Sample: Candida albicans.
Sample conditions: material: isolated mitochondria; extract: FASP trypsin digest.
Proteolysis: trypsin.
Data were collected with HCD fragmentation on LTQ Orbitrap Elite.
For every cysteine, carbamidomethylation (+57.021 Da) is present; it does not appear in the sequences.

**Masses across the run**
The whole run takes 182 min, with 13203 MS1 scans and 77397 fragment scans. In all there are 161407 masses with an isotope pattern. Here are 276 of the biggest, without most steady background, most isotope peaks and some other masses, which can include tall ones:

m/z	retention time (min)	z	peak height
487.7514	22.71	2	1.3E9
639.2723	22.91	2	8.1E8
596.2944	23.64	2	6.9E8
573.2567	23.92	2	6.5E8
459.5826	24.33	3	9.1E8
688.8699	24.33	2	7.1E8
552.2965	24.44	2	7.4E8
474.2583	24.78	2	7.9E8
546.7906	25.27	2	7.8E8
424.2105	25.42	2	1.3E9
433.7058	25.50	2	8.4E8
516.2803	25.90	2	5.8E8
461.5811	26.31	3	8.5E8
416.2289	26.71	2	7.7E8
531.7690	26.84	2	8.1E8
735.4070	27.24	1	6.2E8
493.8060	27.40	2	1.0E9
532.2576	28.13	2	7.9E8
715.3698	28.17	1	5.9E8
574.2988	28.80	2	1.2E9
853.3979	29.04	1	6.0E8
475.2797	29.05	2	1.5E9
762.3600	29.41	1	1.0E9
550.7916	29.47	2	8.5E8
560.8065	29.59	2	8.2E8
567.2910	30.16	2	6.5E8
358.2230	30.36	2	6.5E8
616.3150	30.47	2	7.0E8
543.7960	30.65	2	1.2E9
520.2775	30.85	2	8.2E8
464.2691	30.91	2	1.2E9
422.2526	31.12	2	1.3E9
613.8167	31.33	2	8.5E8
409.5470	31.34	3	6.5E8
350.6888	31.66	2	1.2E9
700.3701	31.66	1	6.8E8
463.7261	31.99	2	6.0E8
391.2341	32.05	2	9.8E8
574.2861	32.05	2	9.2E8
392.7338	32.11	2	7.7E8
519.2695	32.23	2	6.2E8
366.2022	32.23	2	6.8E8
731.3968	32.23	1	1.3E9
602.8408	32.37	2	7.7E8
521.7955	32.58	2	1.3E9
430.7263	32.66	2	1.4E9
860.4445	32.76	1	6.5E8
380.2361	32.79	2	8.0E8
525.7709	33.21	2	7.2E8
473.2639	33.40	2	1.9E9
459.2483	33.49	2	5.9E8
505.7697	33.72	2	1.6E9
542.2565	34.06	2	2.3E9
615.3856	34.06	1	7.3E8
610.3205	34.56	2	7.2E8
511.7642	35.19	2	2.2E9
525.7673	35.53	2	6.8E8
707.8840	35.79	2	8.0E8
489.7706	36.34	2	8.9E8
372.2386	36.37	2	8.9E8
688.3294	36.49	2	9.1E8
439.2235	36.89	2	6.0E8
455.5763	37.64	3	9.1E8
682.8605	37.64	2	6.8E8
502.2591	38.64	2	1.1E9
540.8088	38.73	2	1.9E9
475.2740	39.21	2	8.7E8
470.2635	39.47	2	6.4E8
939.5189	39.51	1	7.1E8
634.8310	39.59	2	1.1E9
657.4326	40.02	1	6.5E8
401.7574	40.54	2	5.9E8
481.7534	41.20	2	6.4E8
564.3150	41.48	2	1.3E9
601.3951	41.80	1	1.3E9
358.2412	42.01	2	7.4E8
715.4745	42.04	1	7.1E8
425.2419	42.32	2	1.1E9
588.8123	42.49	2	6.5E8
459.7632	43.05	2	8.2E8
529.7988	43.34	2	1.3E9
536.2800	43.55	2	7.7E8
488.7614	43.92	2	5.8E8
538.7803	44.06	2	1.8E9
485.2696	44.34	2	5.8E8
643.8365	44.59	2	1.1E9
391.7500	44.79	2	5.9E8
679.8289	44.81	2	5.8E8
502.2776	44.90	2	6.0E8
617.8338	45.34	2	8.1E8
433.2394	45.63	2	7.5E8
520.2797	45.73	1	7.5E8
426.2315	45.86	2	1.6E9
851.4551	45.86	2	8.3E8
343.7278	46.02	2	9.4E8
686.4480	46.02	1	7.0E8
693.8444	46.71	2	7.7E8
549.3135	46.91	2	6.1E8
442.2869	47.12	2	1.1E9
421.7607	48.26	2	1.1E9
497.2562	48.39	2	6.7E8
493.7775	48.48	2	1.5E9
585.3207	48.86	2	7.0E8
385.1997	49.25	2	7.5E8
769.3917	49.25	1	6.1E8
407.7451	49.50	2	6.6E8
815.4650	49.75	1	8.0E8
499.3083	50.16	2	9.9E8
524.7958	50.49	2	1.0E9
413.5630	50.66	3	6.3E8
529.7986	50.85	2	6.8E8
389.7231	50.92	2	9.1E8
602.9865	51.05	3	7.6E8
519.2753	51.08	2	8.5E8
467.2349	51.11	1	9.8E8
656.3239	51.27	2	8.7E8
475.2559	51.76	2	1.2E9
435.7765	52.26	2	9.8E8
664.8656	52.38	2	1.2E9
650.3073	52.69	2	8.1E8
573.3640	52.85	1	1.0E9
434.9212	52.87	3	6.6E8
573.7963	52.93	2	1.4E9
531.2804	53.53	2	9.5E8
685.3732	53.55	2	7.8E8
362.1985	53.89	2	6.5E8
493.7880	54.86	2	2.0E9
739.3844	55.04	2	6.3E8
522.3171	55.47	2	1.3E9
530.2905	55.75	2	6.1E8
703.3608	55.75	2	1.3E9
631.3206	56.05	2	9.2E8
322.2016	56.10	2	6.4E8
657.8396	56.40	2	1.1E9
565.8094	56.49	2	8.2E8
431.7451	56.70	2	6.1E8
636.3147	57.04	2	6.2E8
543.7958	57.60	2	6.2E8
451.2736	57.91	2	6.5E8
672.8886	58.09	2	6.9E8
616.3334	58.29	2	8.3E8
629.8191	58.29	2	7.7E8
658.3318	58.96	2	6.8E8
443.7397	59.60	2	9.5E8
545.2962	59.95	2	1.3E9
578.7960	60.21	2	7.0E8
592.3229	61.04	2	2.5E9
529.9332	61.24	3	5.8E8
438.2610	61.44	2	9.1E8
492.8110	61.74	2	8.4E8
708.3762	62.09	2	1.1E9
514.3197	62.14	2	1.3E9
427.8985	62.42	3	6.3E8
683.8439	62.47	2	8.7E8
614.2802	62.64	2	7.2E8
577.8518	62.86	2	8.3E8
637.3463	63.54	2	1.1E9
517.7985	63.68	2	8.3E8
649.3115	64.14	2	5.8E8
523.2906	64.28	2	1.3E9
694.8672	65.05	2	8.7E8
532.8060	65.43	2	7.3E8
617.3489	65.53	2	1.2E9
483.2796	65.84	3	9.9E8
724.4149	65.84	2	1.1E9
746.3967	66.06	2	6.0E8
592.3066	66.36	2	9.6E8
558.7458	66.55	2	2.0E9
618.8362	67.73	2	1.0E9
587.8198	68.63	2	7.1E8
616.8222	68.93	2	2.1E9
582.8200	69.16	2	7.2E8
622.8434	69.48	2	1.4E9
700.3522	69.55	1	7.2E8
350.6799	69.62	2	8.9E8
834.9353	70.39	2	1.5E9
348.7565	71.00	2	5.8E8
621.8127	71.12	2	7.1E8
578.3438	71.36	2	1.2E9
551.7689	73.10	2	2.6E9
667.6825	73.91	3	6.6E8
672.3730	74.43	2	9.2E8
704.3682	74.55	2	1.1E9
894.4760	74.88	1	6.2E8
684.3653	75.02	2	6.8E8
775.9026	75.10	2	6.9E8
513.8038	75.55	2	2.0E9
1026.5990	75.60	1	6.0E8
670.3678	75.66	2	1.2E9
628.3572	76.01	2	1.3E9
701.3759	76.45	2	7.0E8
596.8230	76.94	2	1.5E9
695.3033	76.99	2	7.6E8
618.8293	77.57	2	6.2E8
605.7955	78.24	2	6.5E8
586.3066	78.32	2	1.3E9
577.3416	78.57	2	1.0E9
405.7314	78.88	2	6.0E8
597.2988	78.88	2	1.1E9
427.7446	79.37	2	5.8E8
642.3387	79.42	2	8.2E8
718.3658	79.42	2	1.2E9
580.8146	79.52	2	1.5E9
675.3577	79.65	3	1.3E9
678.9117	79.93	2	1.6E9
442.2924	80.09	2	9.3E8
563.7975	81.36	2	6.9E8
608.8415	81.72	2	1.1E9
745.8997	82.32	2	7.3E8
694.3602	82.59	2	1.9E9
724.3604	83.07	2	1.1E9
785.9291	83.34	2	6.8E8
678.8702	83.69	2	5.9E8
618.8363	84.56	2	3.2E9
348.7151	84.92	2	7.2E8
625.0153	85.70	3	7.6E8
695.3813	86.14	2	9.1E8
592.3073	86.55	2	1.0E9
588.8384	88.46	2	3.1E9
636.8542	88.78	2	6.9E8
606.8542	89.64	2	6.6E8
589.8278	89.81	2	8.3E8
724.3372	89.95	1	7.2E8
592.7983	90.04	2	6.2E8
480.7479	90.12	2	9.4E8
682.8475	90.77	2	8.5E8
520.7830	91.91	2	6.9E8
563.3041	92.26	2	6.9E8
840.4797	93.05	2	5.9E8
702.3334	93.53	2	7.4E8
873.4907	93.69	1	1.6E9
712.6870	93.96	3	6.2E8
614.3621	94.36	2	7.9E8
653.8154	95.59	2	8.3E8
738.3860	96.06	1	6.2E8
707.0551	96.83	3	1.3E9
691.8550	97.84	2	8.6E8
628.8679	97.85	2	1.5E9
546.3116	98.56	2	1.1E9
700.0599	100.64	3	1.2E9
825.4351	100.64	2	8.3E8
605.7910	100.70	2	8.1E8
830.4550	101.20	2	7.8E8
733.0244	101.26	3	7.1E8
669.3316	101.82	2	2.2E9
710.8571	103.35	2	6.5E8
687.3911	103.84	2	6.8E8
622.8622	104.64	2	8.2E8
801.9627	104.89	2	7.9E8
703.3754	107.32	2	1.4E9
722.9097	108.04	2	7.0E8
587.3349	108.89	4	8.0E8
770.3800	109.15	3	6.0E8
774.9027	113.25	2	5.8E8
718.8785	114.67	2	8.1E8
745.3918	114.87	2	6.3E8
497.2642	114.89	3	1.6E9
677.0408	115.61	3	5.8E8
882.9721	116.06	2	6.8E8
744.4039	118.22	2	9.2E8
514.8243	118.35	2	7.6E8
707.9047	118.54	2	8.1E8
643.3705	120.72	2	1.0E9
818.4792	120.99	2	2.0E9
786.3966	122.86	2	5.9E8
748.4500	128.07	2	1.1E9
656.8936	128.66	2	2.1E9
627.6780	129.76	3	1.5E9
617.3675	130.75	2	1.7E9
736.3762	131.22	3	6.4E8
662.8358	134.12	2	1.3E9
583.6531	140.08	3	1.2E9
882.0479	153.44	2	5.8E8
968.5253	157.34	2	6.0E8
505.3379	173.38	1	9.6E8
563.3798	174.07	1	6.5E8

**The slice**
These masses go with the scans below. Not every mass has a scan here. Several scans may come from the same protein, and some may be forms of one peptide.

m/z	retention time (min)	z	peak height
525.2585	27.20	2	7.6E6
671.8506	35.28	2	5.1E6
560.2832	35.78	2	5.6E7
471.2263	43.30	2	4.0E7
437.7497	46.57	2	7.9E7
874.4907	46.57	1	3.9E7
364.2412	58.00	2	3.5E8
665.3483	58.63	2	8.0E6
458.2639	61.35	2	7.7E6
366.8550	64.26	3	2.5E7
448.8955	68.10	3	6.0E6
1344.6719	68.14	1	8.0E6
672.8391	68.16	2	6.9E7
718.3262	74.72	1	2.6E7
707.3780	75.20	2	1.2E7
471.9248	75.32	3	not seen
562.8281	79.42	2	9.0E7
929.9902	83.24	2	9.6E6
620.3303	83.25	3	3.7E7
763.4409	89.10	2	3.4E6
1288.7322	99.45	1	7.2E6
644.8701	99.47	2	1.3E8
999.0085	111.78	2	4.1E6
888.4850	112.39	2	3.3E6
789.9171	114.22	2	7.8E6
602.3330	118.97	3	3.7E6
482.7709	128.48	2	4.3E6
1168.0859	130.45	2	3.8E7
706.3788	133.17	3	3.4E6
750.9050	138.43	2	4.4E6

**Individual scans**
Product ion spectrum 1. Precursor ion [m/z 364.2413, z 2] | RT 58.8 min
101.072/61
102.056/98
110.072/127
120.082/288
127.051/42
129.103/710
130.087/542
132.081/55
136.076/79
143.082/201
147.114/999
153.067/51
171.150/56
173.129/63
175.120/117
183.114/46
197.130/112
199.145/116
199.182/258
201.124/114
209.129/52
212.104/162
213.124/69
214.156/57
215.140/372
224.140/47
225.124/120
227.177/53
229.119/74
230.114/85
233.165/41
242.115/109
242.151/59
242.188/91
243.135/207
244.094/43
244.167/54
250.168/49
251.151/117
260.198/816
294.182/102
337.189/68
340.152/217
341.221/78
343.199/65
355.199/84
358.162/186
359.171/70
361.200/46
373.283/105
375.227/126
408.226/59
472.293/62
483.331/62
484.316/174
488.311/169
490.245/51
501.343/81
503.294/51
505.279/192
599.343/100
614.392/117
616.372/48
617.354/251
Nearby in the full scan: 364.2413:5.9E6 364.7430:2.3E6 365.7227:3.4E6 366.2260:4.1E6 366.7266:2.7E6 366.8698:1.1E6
Top hit: LTVIGPK (0.80); alternatively something unlisted (0.20)
Ions assigned: {"y1": 147.11, "y1-H2O": 129.10, "y1-NH3": 130.09, "b2": 215.14, "b5": 484.32, "y6": 614.39, "b2-H2O": 197.13, "y2": 244.17}

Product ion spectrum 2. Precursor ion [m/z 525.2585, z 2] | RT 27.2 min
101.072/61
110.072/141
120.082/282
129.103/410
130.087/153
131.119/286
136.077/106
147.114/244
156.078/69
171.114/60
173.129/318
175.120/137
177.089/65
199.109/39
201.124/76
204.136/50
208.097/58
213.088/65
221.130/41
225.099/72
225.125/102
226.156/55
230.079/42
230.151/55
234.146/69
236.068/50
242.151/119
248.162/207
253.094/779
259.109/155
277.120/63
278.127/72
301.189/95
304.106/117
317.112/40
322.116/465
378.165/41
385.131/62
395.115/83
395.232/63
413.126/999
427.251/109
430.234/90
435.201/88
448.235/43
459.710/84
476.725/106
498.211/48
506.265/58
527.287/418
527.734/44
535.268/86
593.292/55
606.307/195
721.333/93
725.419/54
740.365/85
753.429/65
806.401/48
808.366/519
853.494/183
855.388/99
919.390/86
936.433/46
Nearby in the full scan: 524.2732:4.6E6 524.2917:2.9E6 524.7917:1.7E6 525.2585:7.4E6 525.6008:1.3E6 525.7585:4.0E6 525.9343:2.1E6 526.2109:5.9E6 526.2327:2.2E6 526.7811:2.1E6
Top hit: LQSDASCIR (0.99)
Ions assigned: {"y7": 808.37, "y5": 606.31, "y1": 175.12, "b2": 242.15, "b2-NH3": 225.13, "a3": 301.19, "y6": 721.33, "y8-NH3": 919.39, "y4": 535.27, "y8-H2O++": 459.71, "imm(Q)": 101.07, "y8": 936.43, "y3": 448.24}

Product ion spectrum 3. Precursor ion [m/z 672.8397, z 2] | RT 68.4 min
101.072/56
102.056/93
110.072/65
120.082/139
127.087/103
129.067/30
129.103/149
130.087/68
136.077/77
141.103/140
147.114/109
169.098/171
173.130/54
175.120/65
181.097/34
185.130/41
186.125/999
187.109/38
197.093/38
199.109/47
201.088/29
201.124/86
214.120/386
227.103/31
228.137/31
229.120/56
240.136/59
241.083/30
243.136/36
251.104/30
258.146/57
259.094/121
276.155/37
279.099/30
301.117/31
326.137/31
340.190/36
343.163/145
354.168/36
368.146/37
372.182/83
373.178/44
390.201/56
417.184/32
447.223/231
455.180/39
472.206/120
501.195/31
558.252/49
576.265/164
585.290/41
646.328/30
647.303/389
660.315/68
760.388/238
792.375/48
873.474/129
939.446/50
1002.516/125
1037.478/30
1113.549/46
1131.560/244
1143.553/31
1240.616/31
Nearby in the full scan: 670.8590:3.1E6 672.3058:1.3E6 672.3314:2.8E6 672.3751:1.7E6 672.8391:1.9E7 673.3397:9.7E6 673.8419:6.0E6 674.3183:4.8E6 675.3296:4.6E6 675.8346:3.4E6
Top hit: NVEELIAEGNEK (0.99)
Ions assigned: {"a2": 186.13, "y6": 647.30, "b2": 214.12, "y10": 1131.56, "y7": 760.39, "y4": 447.22, "y5": 576.27, "y1-H2O": 129.10, "b3": 343.16, "y8": 873.47, "y9": 1002.52, "int(EE)": 259.09, "b4": 472.21, "y1": 147.11, "imm(E)": 102.06, "int(VE-CO)": 201.12, "y7-NH3++": 372.18, "y1-NH3": 130.09, "y2-H2O": 258.15, "y3": 390.20, "int(VE)": 229.12, "y5-H2O": 558.25, "y10-H2O": 1113.55, "y3-NH3": 373.18, "int(IA)": 185.13, "b5": 585.29, "b4-NH3": 455.18, "b2-NH3": 197.09, "y2": 276.16, "int(EL)": 243.14, "b3-NH3": 326.14, "int(EGN)": 301.12, "int(EE-H2O)": 241.08, "int(AE)": 201.09}

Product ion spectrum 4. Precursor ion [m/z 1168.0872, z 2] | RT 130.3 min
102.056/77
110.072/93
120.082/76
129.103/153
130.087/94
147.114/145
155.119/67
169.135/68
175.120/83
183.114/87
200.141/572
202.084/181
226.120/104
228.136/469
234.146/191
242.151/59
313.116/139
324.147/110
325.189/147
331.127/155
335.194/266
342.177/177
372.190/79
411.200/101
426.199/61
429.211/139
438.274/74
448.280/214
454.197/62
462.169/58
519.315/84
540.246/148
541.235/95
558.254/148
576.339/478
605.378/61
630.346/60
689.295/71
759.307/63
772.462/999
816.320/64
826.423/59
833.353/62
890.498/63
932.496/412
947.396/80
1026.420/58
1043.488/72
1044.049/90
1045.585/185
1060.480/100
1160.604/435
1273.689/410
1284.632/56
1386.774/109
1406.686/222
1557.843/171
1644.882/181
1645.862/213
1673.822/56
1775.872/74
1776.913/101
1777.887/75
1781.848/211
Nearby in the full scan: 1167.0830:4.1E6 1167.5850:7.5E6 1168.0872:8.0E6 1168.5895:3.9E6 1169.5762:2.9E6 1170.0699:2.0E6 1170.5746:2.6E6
Top hit: none found

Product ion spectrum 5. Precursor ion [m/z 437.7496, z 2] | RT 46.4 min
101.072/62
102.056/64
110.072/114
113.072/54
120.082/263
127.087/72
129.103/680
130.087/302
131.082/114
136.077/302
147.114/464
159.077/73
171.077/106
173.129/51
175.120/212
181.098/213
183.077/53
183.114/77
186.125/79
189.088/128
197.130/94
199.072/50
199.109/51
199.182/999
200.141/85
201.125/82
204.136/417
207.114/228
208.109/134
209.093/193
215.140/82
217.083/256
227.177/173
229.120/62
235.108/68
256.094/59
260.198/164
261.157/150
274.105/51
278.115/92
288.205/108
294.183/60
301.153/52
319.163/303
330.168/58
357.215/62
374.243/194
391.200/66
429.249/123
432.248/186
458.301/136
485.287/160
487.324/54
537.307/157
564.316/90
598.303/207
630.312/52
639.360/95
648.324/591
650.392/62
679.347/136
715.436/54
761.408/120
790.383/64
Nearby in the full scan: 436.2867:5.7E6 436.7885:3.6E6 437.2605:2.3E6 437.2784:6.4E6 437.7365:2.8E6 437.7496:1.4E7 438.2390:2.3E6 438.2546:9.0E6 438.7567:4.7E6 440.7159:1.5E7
Top hit: LISELDGK (0.99)
Ions assigned: {"a2": 199.18, "y1-H2O": 129.10, "y6": 648.32, "y1": 147.11, "y2": 204.14, "y3": 319.16, "y1-NH3": 130.09, "y4": 432.25, "b2": 227.18, "y7": 761.41, "y2-H2O": 186.13, "imm(E)": 102.06, "int(ISE)": 330.17, "y3-H2O": 301.15, "y6-H2O": 630.31}

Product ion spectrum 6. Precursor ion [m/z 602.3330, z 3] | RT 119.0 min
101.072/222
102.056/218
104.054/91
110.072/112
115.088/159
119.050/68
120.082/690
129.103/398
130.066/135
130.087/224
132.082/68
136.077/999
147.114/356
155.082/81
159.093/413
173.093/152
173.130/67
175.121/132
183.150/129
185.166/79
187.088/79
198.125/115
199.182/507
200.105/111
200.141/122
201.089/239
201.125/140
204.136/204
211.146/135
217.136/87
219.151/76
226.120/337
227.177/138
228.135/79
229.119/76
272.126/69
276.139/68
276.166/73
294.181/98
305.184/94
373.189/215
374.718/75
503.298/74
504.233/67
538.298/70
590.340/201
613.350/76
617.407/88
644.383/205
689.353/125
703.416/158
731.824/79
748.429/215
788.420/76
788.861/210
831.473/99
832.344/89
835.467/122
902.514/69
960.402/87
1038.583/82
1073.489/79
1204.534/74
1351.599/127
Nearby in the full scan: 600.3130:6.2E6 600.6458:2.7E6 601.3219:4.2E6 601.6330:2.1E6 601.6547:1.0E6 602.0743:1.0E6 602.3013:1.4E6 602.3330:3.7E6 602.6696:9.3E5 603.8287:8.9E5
Top hit: no confident match

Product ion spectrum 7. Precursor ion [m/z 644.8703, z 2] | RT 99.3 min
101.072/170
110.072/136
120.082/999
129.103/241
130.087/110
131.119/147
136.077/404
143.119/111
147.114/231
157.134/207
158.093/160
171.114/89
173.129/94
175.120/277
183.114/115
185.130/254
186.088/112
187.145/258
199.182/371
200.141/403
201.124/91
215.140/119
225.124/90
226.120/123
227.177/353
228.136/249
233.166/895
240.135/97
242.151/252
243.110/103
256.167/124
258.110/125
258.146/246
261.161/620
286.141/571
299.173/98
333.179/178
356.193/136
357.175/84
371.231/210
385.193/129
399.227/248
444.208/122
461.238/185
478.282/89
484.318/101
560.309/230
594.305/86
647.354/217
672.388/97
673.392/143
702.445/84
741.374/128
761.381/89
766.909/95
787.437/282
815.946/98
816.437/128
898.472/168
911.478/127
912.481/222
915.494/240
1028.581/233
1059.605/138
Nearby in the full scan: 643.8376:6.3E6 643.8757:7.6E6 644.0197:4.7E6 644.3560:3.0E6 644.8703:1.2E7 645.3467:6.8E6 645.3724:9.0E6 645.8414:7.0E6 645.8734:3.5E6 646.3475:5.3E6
Top hit: FLIQNIVQGEK (0.99)
Ions assigned: {"imm(F)": 120.08, "a2": 233.17, "b2": 261.16, "y7": 787.44, "y2-H2O": 258.15, "y1-H2O": 129.10, "y8": 915.49, "y9": 1028.58, "y1": 147.11, "y5": 560.31, "y4": 461.24, "y3": 333.18, "imm(Q)": 101.07, "y8-NH3": 898.47, "y6": 673.39, "int(IQN)": 356.19, "y4-NH3": 444.21, "y1-NH3": 130.09}

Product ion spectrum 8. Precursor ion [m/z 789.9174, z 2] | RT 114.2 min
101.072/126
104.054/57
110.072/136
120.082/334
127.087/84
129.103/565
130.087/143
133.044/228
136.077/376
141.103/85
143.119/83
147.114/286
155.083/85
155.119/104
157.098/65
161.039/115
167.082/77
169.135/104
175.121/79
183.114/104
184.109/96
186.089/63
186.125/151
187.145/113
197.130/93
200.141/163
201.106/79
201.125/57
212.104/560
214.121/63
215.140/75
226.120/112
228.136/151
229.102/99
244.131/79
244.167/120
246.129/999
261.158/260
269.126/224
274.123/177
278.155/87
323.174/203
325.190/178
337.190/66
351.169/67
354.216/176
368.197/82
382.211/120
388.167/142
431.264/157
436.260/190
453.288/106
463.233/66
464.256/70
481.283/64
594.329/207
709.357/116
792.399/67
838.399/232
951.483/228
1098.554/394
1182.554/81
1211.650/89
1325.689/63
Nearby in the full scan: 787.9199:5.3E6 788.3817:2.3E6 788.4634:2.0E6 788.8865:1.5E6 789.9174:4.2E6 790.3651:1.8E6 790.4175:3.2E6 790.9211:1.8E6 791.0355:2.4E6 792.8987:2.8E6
Top hit: VGPNIFIEDYGLNK (0.99)
Ions assigned: {"a2": 129.10, "y9": 1098.55, "imm(Y)": 136.08, "imm(F)": 120.08, "y1": 147.11, "y2": 261.16, "y7": 838.40, "y8": 951.48, "int(GPN)": 269.13, "y5": 594.33, "int(PNI)": 325.19, "y4": 431.26, "y1-NH3": 130.09, "int(GPNI)": 382.21, "y6": 709.36, "a5": 453.29, "y10": 1211.65, "b4": 368.20, "y2-NH3": 244.13, "b5-NH3": 464.26, "b4-NH3": 351.17, "b2": 157.10, "b5": 481.28, "y11": 1325.69}

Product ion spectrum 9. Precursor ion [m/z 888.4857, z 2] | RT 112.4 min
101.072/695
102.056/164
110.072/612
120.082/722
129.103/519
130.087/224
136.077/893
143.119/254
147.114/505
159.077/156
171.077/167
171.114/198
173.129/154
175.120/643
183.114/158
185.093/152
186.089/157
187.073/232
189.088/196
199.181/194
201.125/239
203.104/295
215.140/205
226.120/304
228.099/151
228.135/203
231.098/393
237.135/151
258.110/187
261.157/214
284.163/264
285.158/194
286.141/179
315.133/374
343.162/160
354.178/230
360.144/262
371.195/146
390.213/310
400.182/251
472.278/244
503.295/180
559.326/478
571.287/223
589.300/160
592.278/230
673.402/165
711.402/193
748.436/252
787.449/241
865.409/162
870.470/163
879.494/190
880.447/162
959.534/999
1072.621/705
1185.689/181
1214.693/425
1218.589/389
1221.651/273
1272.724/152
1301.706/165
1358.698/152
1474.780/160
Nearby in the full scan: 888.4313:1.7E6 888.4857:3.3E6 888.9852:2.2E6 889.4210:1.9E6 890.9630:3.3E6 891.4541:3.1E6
Top hit: TSLSDSLLATNGIISQR (0.99)
Ions assigned: {"y9": 959.53, "y10": 1072.62, "imm(Q)": 101.07, "y1": 175.12, "y3": 390.21, "b3-H2O": 284.16, "y7": 787.45, "b2": 189.09, "int(NGI)": 285.16, "y11": 1185.69, "y4": 503.30, "b2-H2O": 171.08, "y6": 673.40, "b9-H2O": 870.47, "y14": 1474.78, "y12": 1272.72, "b4-H2O": 371.20}

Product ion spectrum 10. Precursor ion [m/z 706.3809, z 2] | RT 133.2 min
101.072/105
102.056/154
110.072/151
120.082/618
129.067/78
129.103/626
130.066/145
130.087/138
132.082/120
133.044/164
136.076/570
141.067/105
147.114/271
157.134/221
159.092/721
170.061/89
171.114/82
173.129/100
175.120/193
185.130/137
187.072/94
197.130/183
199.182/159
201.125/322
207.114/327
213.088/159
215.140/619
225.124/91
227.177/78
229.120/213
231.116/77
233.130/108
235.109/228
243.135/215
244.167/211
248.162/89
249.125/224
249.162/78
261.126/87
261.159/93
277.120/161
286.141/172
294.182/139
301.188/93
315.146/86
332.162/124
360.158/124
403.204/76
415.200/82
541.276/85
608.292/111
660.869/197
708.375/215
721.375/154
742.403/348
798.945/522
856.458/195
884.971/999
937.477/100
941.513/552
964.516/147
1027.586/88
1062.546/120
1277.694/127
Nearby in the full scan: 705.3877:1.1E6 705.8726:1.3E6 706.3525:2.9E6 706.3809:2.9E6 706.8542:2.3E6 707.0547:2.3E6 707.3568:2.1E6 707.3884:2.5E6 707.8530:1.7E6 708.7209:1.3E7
Top hit: SFINNIICFGPK with an M+2 precursor (0.80); alternatively something unlisted (0.20)
Ions assigned: {"y1-H2O": 129.10, "imm(F)": 120.08, "a2": 207.11, "y1": 147.11, "b2": 235.11, "y2": 244.17, "imm(C(cam))": 133.04, "y6": 721.38, "y1-NH3": 130.09, "y9": 1062.55, "y5": 608.29, "y3": 301.19}

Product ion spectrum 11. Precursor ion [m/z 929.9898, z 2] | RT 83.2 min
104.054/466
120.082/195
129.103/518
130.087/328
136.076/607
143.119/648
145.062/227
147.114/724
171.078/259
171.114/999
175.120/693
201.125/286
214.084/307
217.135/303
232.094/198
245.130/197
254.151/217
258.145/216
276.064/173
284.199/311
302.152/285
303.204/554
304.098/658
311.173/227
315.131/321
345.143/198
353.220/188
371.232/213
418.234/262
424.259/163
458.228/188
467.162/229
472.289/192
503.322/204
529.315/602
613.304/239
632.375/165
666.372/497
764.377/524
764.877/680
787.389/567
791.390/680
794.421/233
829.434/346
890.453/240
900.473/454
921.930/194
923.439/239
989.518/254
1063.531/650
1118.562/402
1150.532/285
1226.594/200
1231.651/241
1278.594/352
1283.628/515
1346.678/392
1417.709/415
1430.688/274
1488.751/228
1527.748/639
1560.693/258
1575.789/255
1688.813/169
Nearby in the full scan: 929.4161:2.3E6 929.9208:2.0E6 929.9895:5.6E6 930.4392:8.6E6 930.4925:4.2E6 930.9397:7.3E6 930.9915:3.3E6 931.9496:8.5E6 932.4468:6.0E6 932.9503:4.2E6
Top hit: AVLSAADIEVEEEKVEK (0.99)
Ions assigned: {"b2": 171.11, "y1": 147.11, "a2": 143.12, "y1-H2O": 129.10, "y12": 1417.71, "y9": 1118.56, "y11": 1346.68, "y1-NH3": 130.09, "b3": 284.20, "y14": 1575.79, "y8": 989.52, "y10": 1231.65, "y7": 890.45, "y13": 1488.75, "y2-H2O": 258.15, "b4": 371.23, "y4": 503.32, "int(SAAD)": 345.14, "b4-H2O": 353.22, "b5-H2O": 424.26}
Probable co-eluting peptide: SGSTPFGYYAYHGPSIR [z=2] - b2 145.06, y1 175.12, b3 232.09, y4 472.29, y5 529.32, y6 666.37, y7 829.43, y8 900.47, y9 1063.53, y10 1226.59, y11 1283.63, y12 1430.69, y13 1527.75

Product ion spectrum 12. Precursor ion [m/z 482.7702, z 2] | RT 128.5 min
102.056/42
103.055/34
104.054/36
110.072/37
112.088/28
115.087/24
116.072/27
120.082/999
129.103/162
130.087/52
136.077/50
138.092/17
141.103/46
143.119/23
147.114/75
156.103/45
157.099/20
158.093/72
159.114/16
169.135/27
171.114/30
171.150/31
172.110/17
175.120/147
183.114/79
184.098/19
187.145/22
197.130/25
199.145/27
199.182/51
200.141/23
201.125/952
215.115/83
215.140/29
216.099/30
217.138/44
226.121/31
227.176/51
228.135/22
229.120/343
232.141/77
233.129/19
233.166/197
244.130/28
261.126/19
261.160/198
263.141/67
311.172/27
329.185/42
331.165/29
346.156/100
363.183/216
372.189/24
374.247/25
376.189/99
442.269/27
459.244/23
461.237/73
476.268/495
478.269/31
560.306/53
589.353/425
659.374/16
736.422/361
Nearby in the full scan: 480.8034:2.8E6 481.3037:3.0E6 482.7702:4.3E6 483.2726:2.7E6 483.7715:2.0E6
Top hit: DLFLIMGR (0.99)
Ions assigned: {"imm(F)": 120.08, "a2": 201.13, "y4": 476.27, "y5": 589.35, "y6": 736.42, "b2": 229.12, "y3": 363.18, "y1": 175.12, "y3-NH3": 346.16, "b3": 376.19, "y2-NH3": 215.12, "y2": 232.14, "y1-NH3": 158.09, "int(LI)": 227.18, "int(LI-CO)": 199.18, "imm(M)": 104.05, "imm(R-NH3)": 112.09, "int(LFL)": 374.25, "y4-NH3": 459.24}
Probable co-eluting peptide: LTNLLEVVVAENK [z=3] - y1 147.11, b2 215.14, y2 261.16, b3 329.19, b4 442.27, y4 461.24, y5 560.31, y6 659.37

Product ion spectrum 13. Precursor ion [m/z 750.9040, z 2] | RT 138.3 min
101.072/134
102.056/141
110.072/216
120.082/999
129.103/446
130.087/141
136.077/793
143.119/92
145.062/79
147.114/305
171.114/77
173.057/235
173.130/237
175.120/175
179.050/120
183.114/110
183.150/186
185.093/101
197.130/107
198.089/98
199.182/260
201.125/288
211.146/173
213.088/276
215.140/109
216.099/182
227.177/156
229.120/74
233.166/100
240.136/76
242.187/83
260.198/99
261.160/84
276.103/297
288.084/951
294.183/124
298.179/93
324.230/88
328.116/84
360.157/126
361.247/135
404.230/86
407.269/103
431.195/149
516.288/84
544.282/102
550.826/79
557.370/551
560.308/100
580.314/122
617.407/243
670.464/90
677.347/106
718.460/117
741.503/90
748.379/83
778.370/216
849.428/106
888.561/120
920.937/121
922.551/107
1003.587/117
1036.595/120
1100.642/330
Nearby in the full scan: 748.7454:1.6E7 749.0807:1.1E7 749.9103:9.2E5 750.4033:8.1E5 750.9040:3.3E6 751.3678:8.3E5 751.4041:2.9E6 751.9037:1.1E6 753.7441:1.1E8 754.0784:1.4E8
Top hit: DGDLPDFALPVTLK (0.99)
Ions assigned: {"imm(F)": 120.08, "b3": 288.08, "y5": 557.37, "y1-H2O": 129.10, "y10": 1100.64, "y1": 147.11, "b2": 173.06, "int(PDFA)": 431.20, "y1-NH3": 130.09, "y3": 361.25, "int(PDF)": 360.16, "y8": 888.56, "y9": 1003.59, "int(PDFAL)": 544.28, "y2": 260.20, "int(PVT)": 298.18, "y2-H2O": 242.19, "a2": 145.06, "y10++": 550.83}

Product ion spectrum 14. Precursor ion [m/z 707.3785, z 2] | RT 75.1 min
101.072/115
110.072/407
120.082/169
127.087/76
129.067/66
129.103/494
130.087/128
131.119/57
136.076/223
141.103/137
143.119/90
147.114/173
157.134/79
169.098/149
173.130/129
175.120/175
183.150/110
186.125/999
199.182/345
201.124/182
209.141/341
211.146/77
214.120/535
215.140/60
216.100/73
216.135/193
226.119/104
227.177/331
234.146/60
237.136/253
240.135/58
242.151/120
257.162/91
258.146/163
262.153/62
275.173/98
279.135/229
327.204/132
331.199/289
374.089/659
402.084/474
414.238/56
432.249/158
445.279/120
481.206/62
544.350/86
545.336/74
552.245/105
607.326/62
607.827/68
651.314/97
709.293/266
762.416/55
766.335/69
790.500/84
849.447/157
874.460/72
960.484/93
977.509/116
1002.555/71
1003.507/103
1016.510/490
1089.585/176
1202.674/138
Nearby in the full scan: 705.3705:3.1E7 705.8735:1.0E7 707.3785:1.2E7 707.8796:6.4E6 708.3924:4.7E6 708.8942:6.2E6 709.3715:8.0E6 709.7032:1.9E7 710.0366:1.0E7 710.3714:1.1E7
Top hit: LSPLEAYQHISR (0.90)
Ions assigned: {"imm(H)": 110.07, "imm(Y)": 136.08, "b2": 201.12, "y1": 175.12, "a2": 173.13, "imm(Q)": 101.07, "y8": 1003.51, "y7": 874.46, "y10++ M+1": 607.83, "y2": 262.15, "y10++": 607.33}

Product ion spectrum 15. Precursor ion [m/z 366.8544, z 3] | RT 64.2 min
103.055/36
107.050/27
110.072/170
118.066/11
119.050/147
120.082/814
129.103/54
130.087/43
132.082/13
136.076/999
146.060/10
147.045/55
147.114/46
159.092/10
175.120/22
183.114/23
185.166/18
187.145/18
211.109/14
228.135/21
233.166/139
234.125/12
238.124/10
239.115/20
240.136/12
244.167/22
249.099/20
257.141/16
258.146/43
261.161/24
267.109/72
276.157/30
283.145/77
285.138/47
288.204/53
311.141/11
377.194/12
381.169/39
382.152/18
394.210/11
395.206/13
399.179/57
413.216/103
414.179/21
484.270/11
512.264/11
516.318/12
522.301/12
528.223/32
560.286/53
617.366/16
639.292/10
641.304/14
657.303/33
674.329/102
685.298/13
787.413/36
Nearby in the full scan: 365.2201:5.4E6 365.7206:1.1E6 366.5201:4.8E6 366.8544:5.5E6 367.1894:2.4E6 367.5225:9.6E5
Top hit: YFLNFHEK with an M+1 precursor (0.99)
Ions assigned: {"imm(Y)": 136.08, "imm(F)": 120.08, "imm(H)": 110.07, "int(FL-CO)": 233.17, "y3": 413.22, "y5": 674.33, "a2": 283.15, "int(HE)": 267.11, "int(NFH)": 399.18, "y1-H2O": 129.10, "y4": 560.29, "int(FH)": 285.14, "y1": 147.11, "y2-H2O": 258.15, "y1-NH3": 130.09, "y6": 787.41, "y5-NH3": 657.30, "int(NFHE)": 528.22, "y2": 276.16, "int(FL)": 261.16, "int(LN)": 228.14, "int(FHE)": 414.18, "int(HE-CO)": 239.12, "int(HE-H2O)": 249.10, "int(FH-CO)": 257.14, "y3-H2O": 395.21, "int(LNFH)": 512.26, "b2": 311.14, "y6++": 394.21}

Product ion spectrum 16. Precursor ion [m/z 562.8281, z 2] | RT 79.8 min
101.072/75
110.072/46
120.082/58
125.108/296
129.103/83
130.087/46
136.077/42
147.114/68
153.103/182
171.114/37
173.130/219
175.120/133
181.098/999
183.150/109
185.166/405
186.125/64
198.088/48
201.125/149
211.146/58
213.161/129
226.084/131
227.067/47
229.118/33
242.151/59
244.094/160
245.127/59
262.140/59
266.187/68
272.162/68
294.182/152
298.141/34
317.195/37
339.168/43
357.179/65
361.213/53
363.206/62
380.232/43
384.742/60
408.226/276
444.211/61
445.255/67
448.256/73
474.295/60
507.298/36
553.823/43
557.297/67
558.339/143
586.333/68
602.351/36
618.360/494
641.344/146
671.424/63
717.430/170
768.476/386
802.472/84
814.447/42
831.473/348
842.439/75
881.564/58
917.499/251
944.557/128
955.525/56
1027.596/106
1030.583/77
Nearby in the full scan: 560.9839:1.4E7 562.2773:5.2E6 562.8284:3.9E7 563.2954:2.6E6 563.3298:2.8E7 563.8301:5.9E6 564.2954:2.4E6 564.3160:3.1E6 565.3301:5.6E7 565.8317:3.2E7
Top hit: QDLPILQAAR (0.99)
Ions assigned: {"y7": 768.48, "b2": 244.09, "y5": 558.34, "y1": 175.12, "b2-H2O": 226.08, "a1": 101.07, "y4": 445.26, "b3": 357.18, "y6": 671.42, "y7++": 384.74, "y8": 881.56, "b2-NH3": 227.07, "precursor-H2O++": 553.82, "b3-H2O": 339.17, "y3": 317.20}

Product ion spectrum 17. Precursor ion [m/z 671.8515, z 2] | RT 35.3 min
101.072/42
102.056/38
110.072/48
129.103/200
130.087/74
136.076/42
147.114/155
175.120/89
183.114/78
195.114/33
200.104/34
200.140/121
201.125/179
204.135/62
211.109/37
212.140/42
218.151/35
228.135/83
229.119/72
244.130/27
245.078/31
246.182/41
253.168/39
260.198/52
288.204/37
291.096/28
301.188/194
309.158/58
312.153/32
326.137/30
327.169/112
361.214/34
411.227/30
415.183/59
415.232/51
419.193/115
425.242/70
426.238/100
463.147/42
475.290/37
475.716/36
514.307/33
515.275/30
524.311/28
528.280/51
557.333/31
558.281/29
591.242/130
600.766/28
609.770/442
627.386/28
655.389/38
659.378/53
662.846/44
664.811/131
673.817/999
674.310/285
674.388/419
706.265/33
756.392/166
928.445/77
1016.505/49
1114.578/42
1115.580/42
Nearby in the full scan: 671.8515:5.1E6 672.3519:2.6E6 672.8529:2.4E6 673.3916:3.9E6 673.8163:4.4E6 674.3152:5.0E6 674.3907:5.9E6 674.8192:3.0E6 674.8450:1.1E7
Top hit: EVDEDKIVNPGK (0.99)
Ions assigned: {"y1-H2O": 129.10, "y3": 301.19, "a2": 201.13, "y1": 147.11, "y1-NH3": 130.09, "b2": 229.12, "y2": 204.14, "y4": 415.23, "precursor-H2O++": 662.85, "y10": 1114.58, "y10 M+1": 1115.58, "a1": 102.06, "b2-H2O": 211.11, "b3-H2O": 326.14, "y6": 627.39}

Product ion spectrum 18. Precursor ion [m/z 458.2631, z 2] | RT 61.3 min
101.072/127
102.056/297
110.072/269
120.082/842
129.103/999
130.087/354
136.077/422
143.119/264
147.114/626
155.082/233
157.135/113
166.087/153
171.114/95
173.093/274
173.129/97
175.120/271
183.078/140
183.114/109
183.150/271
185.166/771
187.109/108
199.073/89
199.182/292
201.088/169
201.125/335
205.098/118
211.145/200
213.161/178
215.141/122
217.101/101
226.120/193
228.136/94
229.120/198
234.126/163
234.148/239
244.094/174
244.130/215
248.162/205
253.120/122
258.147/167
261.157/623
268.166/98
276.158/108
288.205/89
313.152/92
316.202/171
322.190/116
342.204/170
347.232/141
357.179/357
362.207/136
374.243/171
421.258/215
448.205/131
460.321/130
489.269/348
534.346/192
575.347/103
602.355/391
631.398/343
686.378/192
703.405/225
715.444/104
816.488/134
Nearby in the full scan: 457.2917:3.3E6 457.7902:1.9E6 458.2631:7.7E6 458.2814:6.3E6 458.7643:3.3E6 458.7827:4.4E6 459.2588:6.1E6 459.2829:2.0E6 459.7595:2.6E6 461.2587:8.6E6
Top hit: EAILDINK (0.85); alternatively EAILDLNK (0.15)
Ions assigned, taking the likeliest candidate: {"y1-H2O": 129.10, "y1": 147.11, "y2": 261.16, "y5": 602.36, "y1-NH3": 130.09, "y4": 489.27, "a1": 102.06, "a2": 173.09, "y2-NH3": 244.13, "y3": 374.24, "int(ILD)": 342.20, "b2": 201.09, "b2-H2O": 183.08, "y6": 715.44}

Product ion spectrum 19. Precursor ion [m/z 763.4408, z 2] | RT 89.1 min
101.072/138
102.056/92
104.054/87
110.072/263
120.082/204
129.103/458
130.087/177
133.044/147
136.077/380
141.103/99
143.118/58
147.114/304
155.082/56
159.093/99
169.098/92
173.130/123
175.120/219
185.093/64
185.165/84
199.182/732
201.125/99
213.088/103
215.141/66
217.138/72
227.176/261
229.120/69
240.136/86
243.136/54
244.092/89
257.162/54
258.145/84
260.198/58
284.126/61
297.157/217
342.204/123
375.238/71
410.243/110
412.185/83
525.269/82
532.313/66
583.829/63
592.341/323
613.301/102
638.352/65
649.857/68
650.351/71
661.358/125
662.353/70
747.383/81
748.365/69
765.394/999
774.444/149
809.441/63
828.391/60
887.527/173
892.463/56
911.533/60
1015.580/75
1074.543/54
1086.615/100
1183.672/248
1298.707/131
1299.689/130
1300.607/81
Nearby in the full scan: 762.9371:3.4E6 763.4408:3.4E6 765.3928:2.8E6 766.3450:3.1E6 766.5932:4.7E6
Top hit: no reliable match

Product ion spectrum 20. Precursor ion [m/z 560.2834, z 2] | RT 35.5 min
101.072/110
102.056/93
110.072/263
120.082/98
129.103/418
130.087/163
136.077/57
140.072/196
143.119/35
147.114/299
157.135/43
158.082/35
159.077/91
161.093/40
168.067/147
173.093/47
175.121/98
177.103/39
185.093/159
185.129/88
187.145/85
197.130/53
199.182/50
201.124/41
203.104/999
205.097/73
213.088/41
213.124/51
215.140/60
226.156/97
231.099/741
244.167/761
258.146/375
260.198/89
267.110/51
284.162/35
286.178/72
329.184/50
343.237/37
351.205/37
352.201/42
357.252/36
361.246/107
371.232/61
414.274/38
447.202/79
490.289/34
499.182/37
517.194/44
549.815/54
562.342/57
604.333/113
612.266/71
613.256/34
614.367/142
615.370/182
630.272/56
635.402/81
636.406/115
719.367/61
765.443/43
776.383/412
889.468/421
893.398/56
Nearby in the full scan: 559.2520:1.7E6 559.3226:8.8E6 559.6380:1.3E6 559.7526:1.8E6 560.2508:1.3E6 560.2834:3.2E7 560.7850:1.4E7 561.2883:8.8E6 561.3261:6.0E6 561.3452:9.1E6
Top hit: TELGDNETIK (0.99)
Ions assigned: {"a2": 203.10, "b2": 231.10, "y8": 889.47, "y1-H2O": 129.10, "y7": 776.38, "y1": 147.11, "y1-NH3": 130.09, "y5": 604.33, "y3": 361.25, "imm(E)": 102.06, "y2": 260.20, "int(TI-CO)": 187.15, "b6-H2O": 612.27, "y6": 719.37, "int(TI)": 215.14, "b6": 630.27, "int(TI-H2O)": 197.13, "b2-H2O": 213.09, "y3-H2O": 343.24, "y4": 490.29}

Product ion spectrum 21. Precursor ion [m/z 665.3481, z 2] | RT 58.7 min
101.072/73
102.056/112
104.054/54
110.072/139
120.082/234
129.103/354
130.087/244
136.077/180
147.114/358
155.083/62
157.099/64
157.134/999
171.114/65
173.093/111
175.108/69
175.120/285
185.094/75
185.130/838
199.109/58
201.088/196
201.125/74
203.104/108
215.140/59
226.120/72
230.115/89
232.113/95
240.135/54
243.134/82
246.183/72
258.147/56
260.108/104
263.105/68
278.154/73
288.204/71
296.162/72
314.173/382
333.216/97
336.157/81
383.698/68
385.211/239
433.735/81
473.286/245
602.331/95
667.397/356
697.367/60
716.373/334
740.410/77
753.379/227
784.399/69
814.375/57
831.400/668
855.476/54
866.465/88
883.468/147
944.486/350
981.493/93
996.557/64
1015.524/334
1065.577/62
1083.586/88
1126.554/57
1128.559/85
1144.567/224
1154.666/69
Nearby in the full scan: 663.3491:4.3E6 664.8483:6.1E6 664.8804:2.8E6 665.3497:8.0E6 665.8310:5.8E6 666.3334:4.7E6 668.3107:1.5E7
Top hit: ALEAIDNEGQLR with an M+1 precursor (0.99)
Ions assigned: {"a2": 157.13, "b2": 185.13, "y7": 831.40, "b3": 314.17, "y8": 944.49, "y6": 716.37, "y9": 1015.52, "y1": 175.12, "y4": 473.29, "b4": 385.21, "y10": 1144.57, "int(EA)": 201.09, "imm(E)": 102.06, "int(EA-CO)": 173.09, "y5": 602.33, "int(LE)": 243.13, "imm(Q)": 101.07, "b3-H2O": 296.16, "y2": 288.20, "int(LE-CO)": 215.14, "y10-H2O": 1126.55, "y7-NH3": 814.38}

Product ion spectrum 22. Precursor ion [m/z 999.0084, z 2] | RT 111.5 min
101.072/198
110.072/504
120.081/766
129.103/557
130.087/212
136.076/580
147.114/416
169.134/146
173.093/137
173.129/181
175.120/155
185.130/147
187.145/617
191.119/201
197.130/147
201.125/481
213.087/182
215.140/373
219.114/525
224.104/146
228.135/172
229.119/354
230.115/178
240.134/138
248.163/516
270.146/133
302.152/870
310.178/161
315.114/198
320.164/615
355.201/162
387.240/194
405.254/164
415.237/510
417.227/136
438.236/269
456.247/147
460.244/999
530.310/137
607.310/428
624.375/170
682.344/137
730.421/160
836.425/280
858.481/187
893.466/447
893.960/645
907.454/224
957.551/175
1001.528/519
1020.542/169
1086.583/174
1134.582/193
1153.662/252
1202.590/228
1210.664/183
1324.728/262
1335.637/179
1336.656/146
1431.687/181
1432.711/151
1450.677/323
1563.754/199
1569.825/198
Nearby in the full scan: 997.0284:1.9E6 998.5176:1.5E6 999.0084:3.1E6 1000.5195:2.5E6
Top hit: FATIIDNSNLATQFPDTK with an M+1 precursor (0.99)
Ions assigned: {"y4": 460.24, "b3-H2O": 302.15, "imm(F)": 120.08, "int(TI-CO)": 187.15, "b3": 320.16, "y1-H2O": 129.10, "b2": 219.11, "y2": 248.16, "b4-H2O": 415.24, "int(ID-CO)": 201.13, "y5": 607.31, "y1": 147.11, "int(TI)": 215.14, "int(ID)": 229.12, "y13": 1450.68, "y7": 836.43, "y8": 907.45, "y1-NH3": 130.09, "a2": 191.12, "y14": 1563.75, "imm(Q)": 101.07, "y10": 1134.58, "int(PD)": 213.09, "y12": 1335.64, "int(TQ)": 230.12, "int(NL)": 228.14, "y9": 1020.54, "int(IIDN)": 456.25, "int(TI-H2O)": 197.13, "int(LA)": 185.13, "int(AT)": 173.09}

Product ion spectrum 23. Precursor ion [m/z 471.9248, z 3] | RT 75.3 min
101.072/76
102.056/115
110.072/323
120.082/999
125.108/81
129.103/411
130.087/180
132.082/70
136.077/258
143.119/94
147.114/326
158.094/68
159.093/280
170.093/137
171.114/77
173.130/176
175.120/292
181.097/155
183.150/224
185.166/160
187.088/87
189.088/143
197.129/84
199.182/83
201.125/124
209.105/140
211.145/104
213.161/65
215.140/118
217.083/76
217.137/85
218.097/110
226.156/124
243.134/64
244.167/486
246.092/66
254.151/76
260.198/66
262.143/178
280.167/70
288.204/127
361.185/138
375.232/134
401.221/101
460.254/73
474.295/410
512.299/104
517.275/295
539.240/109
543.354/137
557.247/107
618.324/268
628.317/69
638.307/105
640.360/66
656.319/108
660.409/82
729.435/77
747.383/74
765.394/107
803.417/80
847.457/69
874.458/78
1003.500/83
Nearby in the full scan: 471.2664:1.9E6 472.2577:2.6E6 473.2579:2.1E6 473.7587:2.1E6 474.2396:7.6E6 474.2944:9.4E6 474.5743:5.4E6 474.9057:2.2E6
The same neutral mass as scan 14, at another charge and at about the same time. The peaks in common include scan 14's b2, y1, y7 and y8.
Top hit: LSPLEAYQHISR (0.99)
Ions assigned: {"imm(H)": 110.07, "y1": 175.12, "imm(Y)": 136.08, "a2": 173.13, "y3": 375.23, "b2": 201.13, "imm(E)": 102.06, "y4": 512.30, "y8": 1003.50, "y6": 803.42, "y7": 874.46, "imm(Q)": 101.07, "b3-H2O": 280.17, "y1-NH3": 158.09, "y5": 640.36}

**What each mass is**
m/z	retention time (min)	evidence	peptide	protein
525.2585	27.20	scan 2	LQSDASCIR	RIA1
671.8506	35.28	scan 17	EVDEDKIVNPGK	RIA1
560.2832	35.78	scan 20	TELGDNETIK	MZM1
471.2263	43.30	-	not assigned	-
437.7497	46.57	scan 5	LISELDGK	RPP2A
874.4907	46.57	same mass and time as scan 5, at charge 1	LISELDGK	RPP2A
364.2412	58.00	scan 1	LTVIGPK (uncertain)	RIA1, if the peptide is right
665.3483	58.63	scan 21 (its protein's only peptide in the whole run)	ALEAIDNEGQLR with an M+1 precursor	PUF3 (rests on one peptide)
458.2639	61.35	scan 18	EAILDINK	MRP8
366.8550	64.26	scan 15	YFLNFHEK with an M+1 precursor	MZM1
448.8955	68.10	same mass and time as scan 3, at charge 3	NVEELIAEGNEK	RPP2A
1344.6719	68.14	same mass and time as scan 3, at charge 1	NVEELIAEGNEK	RPP2A
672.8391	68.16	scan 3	NVEELIAEGNEK	RPP2A
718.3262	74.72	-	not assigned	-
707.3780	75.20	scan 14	LSPLEAYQHISR	RIA1
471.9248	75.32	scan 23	LSPLEAYQHISR	RIA1
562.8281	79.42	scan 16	QDLPILQAAR	MZM1
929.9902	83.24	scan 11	AVLSAADIEVEEEKVEK	RPP2A
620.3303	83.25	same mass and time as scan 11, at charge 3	AVLSAADIEVEEEKVEK	RPP2A
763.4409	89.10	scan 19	not assigned	-
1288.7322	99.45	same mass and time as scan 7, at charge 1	FLIQNIVQGEK	MZM1
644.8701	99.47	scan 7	FLIQNIVQGEK	MZM1
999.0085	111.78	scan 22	FATIIDNSNLATQFPDTK with an M+1 precursor	RIA1
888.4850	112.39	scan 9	TSLSDSLLATNGIISQR	RIA1
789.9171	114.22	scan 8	VGPNIFIEDYGLNK	RIA1
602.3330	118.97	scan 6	not assigned	-
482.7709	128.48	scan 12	DLFLIMGR	RIA1
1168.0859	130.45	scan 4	not assigned	-
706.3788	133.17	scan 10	SFINNIICFGPK with an M+2 precursor (uncertain)	RIA1, if the peptide is right
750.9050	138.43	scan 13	DGDLPDFALPVTLK	MRP8

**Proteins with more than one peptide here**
- Scans 2, 8, 9, 12, 14, 17, 22 and 23: 7 peptides of Ribosome assembly protein 1 (RIA1, Q59WB7). These scans cover residues 11-19, 32-48, 166-177, 562-569, 778-795, 809-822 and 874-885 of its 1044 residues. Scans 1 and 10 may belong here too.
- Scans 3, 5 and 11: 3 peptides of Ribosomal protein P2A (RPP2A, A0A1D8PTS0). These scans cover residues 25-61 of its 108 residues.
- Scans 7, 15, 16 and 20: 4 peptides of Mitochondrial zinc maintenance protein 1, mitochondrial (MZM1, Q5A7N3). These scans cover residues 21-30, 62-72 and 78-95 of its 117 residues.
- Scans 13 and 18: 2 peptides of Mrp8p (MRP8, Q5A646). These scans cover residues 109-122 and 160-167 of its 205 residues.